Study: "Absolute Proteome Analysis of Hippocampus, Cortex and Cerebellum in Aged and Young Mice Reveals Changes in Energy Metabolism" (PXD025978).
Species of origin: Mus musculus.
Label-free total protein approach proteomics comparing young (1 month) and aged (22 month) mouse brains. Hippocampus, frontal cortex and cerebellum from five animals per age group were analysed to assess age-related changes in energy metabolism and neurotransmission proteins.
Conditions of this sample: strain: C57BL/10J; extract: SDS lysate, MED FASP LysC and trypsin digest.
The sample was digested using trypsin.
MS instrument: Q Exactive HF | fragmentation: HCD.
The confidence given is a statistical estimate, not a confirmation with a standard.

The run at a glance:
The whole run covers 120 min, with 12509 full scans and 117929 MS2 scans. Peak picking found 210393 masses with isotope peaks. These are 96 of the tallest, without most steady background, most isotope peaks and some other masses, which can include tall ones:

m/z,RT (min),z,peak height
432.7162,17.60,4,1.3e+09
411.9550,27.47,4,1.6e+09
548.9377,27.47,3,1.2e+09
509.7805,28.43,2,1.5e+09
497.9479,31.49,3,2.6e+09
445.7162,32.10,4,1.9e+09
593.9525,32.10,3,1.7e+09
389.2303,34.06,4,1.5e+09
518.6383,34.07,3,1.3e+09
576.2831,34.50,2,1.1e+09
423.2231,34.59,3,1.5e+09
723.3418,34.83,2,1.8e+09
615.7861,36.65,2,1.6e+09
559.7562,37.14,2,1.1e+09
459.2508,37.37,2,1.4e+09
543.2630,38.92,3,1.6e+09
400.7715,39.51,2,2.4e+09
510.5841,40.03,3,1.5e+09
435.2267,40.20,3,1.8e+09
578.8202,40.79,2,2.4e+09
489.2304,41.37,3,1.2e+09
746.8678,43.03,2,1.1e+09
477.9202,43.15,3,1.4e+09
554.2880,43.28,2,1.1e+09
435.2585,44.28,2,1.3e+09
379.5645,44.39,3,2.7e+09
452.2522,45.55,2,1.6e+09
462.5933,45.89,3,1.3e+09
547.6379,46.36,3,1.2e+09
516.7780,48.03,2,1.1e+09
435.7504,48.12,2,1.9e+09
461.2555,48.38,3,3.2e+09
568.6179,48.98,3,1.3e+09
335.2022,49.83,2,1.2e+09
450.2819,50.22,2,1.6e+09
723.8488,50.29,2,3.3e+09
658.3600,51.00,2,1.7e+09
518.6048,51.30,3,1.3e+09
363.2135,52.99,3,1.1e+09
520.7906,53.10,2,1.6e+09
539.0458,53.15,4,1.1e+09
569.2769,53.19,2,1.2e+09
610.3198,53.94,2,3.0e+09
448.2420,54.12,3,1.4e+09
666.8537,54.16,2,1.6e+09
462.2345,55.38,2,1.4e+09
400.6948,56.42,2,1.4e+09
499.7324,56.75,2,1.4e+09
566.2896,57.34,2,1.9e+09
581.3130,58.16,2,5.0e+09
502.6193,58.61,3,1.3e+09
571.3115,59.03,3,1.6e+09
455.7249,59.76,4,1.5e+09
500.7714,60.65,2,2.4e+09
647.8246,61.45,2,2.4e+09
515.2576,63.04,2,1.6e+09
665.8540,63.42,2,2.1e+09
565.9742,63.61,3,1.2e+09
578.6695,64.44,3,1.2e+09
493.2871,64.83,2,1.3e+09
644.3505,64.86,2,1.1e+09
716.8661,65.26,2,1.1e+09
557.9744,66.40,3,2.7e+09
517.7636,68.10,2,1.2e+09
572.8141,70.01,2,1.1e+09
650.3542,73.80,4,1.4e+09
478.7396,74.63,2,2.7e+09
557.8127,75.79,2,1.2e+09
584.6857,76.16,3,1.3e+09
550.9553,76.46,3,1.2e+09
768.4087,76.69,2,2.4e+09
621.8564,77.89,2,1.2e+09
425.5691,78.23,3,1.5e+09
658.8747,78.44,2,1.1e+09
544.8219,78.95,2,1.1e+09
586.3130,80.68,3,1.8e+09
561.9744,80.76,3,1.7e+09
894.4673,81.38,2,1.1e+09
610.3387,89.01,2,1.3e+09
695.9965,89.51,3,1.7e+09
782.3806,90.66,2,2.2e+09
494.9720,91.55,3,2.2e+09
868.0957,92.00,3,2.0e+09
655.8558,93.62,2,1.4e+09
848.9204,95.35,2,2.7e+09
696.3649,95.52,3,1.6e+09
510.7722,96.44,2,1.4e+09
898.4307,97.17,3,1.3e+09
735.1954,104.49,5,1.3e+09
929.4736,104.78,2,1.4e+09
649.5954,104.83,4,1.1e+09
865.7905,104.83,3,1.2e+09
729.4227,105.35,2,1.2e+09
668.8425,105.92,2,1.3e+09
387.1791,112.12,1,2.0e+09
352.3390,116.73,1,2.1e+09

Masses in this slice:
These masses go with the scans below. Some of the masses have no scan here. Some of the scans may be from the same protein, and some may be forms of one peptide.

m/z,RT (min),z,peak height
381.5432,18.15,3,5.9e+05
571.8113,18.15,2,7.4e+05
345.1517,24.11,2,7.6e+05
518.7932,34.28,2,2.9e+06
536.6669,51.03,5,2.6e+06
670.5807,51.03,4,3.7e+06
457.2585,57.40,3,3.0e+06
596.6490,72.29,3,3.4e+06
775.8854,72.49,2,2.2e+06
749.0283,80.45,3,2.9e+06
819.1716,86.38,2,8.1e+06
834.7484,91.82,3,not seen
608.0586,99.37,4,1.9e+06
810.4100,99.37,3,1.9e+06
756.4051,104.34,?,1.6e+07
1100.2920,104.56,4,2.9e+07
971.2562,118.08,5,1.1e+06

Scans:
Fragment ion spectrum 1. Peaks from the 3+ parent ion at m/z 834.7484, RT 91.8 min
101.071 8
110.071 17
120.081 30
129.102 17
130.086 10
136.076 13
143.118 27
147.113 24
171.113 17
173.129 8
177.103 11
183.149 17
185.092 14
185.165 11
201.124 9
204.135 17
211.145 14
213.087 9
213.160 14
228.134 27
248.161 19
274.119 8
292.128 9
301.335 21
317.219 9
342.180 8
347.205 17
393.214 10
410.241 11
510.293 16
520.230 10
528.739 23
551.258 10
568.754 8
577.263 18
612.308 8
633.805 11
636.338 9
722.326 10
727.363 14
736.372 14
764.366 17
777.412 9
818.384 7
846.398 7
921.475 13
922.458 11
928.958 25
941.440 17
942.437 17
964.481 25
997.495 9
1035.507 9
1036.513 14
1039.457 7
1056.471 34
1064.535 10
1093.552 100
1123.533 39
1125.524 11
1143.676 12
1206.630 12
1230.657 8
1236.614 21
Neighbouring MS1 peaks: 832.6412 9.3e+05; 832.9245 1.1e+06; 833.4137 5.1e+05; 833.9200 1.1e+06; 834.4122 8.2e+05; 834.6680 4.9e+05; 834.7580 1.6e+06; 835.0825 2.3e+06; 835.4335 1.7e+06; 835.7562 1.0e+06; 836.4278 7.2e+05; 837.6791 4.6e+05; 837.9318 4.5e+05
Proposed peptide: DPSRVGDSQNPLLSDGDLSTMIGK (very likely, 90%)
Protein: Transcription initiation factor IIB (Gtf2b, P62915)
Fragment matches: y1 147.113, y2 204.135, y3 317.219, y6 636.338, y9 921.475, y11 1123.533, y12 1236.614, b2 213.087, b6 612.308, b9 942.437, b10 1056.471, b10 2+ 528.739, b11 2+ 577.263, b12 2+ 633.805, y1-H2O 129.102, y1-NH3 130.086, y21-NH3 2+ 1093.552, b10-NH3 1039.457, b10-NH3 2+ 520.230, b11-NH3 2+ 568.754, a2 185.092, internal IG-CO 143.118, internal IG 171.113, internal LS-CO 173.129, internal PL-CO 183.149, internal LS 201.124, internal PL 211.145, Imm-Q 101.071

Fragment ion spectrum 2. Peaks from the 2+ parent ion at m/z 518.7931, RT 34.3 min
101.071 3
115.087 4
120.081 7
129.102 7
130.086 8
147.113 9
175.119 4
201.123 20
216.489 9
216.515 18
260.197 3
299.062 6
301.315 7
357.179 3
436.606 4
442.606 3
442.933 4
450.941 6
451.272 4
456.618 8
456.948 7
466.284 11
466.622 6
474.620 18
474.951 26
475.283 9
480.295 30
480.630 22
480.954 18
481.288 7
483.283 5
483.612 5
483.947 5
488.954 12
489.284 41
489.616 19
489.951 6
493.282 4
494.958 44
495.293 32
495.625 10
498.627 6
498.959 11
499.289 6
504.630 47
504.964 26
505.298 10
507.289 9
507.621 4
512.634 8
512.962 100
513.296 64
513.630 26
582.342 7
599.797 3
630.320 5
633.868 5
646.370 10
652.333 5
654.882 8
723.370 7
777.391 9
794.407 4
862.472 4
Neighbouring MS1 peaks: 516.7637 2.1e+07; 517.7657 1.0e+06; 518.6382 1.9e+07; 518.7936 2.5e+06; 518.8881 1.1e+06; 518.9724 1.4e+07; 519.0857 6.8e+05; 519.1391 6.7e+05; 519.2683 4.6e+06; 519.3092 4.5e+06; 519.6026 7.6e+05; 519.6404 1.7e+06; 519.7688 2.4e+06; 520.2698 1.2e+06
Proposed peptide: no peptide assigned

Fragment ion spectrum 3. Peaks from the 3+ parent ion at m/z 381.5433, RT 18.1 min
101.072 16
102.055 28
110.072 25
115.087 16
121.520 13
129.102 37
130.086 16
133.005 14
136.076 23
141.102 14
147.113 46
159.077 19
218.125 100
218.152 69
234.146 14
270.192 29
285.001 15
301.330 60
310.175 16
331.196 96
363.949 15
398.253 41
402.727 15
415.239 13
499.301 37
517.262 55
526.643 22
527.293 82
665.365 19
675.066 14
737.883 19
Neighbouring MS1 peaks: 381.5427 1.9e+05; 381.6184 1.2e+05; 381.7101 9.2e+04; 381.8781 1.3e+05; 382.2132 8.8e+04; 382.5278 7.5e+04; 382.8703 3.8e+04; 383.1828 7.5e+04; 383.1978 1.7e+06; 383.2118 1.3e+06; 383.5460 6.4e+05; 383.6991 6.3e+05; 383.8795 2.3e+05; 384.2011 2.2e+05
Proposed peptide: RIQEVGEPSK (near certain, 99%)
Protein: Translocation protein SEC62 (Sec62, Q8BU14)
Fragment matches: y1 147.113, y2 234.146, y3 331.196, y5 517.262, b2 270.192, b3 398.253, b4 527.293, y1-H2O 129.102, y1-NH3 130.086, b6-H2O 665.365, a4 499.301, Imm-Q 101.072, Imm-E 102.055

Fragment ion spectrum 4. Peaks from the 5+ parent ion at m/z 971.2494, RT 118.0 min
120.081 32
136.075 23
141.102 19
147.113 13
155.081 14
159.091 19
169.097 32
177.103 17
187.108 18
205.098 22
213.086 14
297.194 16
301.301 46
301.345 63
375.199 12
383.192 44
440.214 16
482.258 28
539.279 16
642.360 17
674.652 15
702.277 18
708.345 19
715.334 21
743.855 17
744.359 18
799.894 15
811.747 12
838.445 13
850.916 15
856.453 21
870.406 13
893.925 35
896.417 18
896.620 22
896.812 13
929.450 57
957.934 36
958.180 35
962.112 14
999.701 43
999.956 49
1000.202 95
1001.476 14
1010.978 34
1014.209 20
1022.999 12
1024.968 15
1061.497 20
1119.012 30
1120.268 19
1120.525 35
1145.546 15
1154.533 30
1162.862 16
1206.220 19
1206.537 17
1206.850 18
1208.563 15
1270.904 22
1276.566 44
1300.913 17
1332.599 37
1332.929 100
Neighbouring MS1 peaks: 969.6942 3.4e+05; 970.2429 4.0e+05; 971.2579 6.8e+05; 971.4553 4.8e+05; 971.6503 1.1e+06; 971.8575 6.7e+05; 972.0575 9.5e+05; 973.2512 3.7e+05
Proposed peptide: no reliable match

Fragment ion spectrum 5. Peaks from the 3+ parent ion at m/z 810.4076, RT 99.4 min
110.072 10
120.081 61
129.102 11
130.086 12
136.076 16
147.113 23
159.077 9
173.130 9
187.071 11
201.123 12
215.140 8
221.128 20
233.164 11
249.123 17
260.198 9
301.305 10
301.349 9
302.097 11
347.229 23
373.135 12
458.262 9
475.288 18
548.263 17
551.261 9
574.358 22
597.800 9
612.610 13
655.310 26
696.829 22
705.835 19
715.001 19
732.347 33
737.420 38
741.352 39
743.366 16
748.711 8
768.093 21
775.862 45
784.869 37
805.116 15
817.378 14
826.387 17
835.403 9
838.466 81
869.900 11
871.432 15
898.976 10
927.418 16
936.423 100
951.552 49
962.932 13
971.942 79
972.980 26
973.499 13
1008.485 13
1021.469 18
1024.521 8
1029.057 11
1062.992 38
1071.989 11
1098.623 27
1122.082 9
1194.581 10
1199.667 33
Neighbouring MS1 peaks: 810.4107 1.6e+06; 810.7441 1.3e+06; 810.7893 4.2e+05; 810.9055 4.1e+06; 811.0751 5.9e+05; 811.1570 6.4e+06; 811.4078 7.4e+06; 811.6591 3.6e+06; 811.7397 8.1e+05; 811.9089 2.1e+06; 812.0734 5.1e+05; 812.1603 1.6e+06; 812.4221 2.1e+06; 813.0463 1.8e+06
Proposed peptide: GEDALFTTRESVVDYCNRLLK (very likely, 90%)
Protein: Translocation protein SEC62 (Sec62, Q8BU14)
Fragment matches: y1 147.113, y2 260.198, y8 1024.521, y15 2+ 898.976, y17 2+ 1029.057, y19 2+ 1122.082, b2 187.071, b3 302.097, b4 373.135, y1-H2O 129.102, y1-NH3 130.086, b8-H2O 817.378, a2 159.077, Imm-F 120.081, Imm-Y 136.076
Probably co-isolated: SRQELEQHSVDTASTSDAVTFITYVQSLK (4+), giving y3 347.229, y4 475.288, y5 574.358, y6 737.420, b6 743.366, y7 838.466, b7 871.432, y8 951.552, b8 1008.485, y9 1098.623, b10 1194.581, y10 1199.667

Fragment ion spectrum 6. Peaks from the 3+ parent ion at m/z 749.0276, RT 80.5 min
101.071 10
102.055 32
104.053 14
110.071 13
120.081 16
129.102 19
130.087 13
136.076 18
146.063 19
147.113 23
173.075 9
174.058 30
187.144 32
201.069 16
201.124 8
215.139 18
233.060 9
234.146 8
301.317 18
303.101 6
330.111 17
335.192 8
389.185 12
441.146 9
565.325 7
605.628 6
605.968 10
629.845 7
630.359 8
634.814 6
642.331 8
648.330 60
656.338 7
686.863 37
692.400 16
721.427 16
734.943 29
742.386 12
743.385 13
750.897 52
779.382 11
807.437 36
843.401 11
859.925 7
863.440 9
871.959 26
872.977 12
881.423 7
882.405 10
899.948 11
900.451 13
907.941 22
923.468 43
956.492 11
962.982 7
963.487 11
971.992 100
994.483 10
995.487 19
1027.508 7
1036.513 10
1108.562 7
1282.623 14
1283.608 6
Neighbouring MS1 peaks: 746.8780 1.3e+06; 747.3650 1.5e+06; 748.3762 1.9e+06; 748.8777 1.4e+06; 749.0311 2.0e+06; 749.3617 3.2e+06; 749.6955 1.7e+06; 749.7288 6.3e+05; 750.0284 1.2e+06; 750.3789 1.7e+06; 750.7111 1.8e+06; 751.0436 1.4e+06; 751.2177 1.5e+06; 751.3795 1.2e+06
Proposed peptide: (ac)-MEPCELQNELVSAEGRNRK (near certain, 99%)
Protein: Guanine nucleotide exchange factor MSS4 (Rabif, Q91X96)
Fragment matches: y1 147.113, y10 2+ 565.325, y11 2+ 629.845, y12 2+ 686.863, y13 2+ 750.897, y14 2+ 807.437, y15 2+ 871.959, y16 2+ 923.468, y17 2+ 971.992, y17 3+ 648.330, y18 2+ 1036.513, b1 174.058, b2 303.101, y1-H2O 129.102, y1-NH3 130.087, y15-NH3 2+ 863.440, y17-H2O 2+ 962.982, y17-NH3 2+ 963.487, y18-H2O 2+ 1027.508, a1 146.063, internal PC-CO 173.075, internal PC 201.069, internal CE 233.060, internal EPC 330.111, Imm-Q 101.071, Imm-E 102.055, Imm-M 104.053

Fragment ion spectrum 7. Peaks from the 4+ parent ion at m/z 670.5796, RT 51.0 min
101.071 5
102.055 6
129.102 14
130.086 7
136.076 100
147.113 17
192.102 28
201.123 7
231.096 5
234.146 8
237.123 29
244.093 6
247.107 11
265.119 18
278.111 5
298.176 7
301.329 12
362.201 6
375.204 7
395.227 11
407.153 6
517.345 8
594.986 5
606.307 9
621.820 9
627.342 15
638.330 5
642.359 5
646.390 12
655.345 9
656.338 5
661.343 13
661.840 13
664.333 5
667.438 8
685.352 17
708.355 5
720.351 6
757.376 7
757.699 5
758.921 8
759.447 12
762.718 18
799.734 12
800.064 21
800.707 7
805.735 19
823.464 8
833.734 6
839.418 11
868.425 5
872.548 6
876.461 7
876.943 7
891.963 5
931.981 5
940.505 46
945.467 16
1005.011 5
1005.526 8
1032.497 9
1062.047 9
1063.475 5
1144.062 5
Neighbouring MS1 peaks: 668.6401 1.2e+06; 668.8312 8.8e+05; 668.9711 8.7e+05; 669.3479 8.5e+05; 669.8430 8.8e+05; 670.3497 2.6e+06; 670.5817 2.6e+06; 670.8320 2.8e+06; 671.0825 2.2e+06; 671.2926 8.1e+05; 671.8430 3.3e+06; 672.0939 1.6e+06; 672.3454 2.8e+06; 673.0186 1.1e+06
Proposed peptide: YTEYNEPHESRTNADIIETLRK (near certain, 99%)
Protein: Myocyte-specific enhancer factor 2D (Mef2d, Q63943)
Fragment matches: y1 147.113, y4 517.345, y5 646.390, y7 872.548, y13 2+ 758.921, y15 3+ 594.986, y16 2+ 940.505, y16 3+ 627.342, y17 2+ 1005.011, y18 2+ 1062.047, y18 3+ 708.355, y19 3+ 762.718, y20 3+ 805.735, y21 3+ 839.418, b2 265.119, y1-H2O 129.102, y1-NH3 130.086, y16-NH3 2+ 931.981, b2-H2O 247.107, a2 237.123, internal TE 231.096, internal NE 244.093, internal YN 278.111, internal EYN 407.153, Imm-E 102.055, Imm-Y 136.076

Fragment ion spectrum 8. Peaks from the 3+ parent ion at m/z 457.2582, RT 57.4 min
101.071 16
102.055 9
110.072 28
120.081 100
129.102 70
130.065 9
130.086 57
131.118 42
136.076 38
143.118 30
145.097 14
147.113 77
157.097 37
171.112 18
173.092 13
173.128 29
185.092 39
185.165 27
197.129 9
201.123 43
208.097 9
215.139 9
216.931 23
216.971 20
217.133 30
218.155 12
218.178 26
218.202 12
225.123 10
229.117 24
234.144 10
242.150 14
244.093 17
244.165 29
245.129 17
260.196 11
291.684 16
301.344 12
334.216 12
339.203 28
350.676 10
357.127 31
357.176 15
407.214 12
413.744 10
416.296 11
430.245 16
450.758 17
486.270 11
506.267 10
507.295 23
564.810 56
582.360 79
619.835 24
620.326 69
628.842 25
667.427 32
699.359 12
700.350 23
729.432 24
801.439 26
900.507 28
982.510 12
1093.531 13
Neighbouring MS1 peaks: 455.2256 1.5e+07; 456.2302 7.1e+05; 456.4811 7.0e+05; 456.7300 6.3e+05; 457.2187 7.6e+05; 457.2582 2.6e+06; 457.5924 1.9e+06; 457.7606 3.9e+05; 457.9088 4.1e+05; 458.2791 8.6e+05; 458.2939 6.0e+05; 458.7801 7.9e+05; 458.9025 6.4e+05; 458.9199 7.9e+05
Proposed peptide: LQDLVNRTPWK (near certain, 99%)
Protein: Retinoblastoma-binding protein 5 (Rbbp5, Q8BX09)
Fragment matches: y1 147.113, y3 430.245, y6 801.439, y7 900.507, y7 2+ 450.758, y8 2+ 507.295, y9 2+ 564.810, y10 2+ 628.842, b2 242.150, b3 357.176, y1-H2O 129.102, y1-NH3 130.086, y10-H2O 2+ 619.835, y10-NH3 2+ 620.326, b2-NH3 225.123, Imm-Q 101.071

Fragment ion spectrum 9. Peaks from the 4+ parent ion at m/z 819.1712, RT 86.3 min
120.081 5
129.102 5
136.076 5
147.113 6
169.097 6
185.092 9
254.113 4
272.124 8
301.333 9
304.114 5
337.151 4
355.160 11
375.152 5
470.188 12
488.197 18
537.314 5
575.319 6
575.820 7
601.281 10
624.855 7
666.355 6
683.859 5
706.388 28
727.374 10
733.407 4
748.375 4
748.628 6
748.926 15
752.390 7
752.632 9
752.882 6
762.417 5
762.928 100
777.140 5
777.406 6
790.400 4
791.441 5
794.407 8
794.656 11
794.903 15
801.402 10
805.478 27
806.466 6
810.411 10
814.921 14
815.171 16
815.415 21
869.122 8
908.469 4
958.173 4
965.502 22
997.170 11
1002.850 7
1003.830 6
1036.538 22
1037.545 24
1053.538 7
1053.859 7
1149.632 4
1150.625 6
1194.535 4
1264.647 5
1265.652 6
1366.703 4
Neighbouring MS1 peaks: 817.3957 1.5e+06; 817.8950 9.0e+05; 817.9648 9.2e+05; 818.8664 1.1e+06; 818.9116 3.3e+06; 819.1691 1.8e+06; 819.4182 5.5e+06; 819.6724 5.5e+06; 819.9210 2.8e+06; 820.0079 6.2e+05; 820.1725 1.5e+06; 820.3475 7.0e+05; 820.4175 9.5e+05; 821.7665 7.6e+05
Proposed peptide: none found

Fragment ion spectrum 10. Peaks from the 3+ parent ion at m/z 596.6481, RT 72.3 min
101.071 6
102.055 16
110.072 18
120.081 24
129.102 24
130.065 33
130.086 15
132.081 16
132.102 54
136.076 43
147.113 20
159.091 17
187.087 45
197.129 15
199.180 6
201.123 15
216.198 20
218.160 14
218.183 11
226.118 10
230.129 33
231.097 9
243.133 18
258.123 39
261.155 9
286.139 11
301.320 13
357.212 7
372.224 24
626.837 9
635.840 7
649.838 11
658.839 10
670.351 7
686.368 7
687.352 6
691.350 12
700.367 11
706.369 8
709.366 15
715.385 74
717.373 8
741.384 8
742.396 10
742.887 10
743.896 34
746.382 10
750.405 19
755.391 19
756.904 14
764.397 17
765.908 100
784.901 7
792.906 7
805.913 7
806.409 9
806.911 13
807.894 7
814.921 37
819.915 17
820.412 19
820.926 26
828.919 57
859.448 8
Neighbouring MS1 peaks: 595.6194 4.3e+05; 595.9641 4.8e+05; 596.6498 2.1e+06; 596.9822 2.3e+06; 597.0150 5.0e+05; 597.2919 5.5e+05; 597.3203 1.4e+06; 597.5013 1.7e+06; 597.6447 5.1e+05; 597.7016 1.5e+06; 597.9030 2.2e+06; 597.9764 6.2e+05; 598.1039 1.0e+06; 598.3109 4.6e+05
Proposed peptide: AWTPSRLERIESTEI (very likely, 90%)
Protein: Leucine zipper putative tumor suppressor 3 (Lzts3, A2AHG0)
Fragment matches: y1 132.102, y6 691.350, y12 2+ 715.385, y13 2+ 765.908, b2 258.123, b11 2+ 670.351, b13 2+ 764.397, b14 2+ 828.919, y2-H2O 243.133, y13-H2O 2+ 756.904, b13-H2O 2+ 755.391, b14-H2O 2+ 819.915, b14-NH3 2+ 820.412, a2 230.129, internal TE 231.097, internal TPS 286.139, Imm-E 102.055, Imm-W 159.091

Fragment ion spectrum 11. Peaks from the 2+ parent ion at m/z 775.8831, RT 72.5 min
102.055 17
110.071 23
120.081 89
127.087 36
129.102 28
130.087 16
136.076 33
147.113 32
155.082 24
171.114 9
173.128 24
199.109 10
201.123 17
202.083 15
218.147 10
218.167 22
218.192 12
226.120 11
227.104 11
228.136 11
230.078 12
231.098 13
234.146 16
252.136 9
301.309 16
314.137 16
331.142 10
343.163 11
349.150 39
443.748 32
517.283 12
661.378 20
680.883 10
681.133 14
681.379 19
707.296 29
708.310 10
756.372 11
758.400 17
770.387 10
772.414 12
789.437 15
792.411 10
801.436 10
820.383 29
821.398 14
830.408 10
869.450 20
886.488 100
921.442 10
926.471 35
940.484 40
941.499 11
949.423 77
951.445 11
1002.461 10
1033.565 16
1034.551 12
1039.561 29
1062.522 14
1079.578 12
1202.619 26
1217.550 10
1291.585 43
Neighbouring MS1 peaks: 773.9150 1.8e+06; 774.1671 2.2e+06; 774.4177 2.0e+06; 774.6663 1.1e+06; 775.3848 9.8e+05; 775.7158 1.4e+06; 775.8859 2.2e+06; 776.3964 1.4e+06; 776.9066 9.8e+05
Proposed peptide: NSFYVALERVSHE (near certain, 99%)
Protein: Guanine nucleotide exchange factor MSS4 (Rabif, Q91X96)
Fragment matches: y6 756.372, y7 869.450, y8 940.484, y9 1039.561, y10 1202.619, b2 202.083, b3 349.150, b3-H2O 331.142, b9-H2O 1062.522, Imm-E 102.055, Imm-H 110.071, Imm-F 120.081, Imm-Y 136.076

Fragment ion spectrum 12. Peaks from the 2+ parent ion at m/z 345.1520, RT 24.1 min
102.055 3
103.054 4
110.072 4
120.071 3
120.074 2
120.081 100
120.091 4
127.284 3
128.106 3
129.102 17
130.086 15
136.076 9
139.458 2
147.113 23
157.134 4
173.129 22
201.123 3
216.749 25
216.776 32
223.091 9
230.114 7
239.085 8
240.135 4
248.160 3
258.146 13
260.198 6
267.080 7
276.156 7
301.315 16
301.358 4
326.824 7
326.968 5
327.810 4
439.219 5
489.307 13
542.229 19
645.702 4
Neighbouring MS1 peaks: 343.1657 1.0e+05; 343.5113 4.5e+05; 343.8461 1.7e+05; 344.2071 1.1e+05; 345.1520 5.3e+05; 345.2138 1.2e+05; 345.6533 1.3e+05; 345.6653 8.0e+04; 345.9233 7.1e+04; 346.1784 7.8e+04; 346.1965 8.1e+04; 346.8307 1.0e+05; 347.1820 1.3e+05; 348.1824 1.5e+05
Proposed peptide: no confident match

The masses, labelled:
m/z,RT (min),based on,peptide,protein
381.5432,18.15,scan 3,RIQEVGEPSK,Sec62
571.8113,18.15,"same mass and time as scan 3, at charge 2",RIQEVGEPSK,Sec62
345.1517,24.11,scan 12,no label,-
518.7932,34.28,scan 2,no label,-
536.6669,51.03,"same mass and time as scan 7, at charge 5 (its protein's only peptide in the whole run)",YTEYNEPHESRTNADIIETLRK,Mef2d (rests on one peptide)
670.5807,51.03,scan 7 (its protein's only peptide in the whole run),YTEYNEPHESRTNADIIETLRK,Mef2d (rests on one peptide)
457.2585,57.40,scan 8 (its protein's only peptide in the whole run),LQDLVNRTPWK,Rbbp5 (rests on one peptide)
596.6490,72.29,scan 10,AWTPSRLERIESTEI,Lzts3
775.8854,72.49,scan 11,NSFYVALERVSHE,Rabif
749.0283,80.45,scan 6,(ac)-MEPCELQNELVSAEGRNRK,Rabif
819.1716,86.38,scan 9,no label,-
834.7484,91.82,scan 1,DPSRVGDSQNPLLSDGDLSTMIGK,Gtf2b
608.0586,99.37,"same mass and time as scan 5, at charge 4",GEDALFTTRESVVDYCNRLLK,Sec62
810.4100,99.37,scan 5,GEDALFTTRESVVDYCNRLLK,Sec62
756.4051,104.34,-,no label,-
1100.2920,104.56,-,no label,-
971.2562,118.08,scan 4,no label,-

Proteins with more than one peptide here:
- Scans 3 and 5: 2 peptides of Translocation protein SEC62 (Sec62, Q8BU14). These scans cover residues 10-19 and 67-87 of its 398 residues.
- Scans 6 and 11: 2 peptides of Guanine nucleotide exchange factor MSS4 (Rabif, Q91X96). These scans cover residues 1-19 and 111-123 of its 123 residues.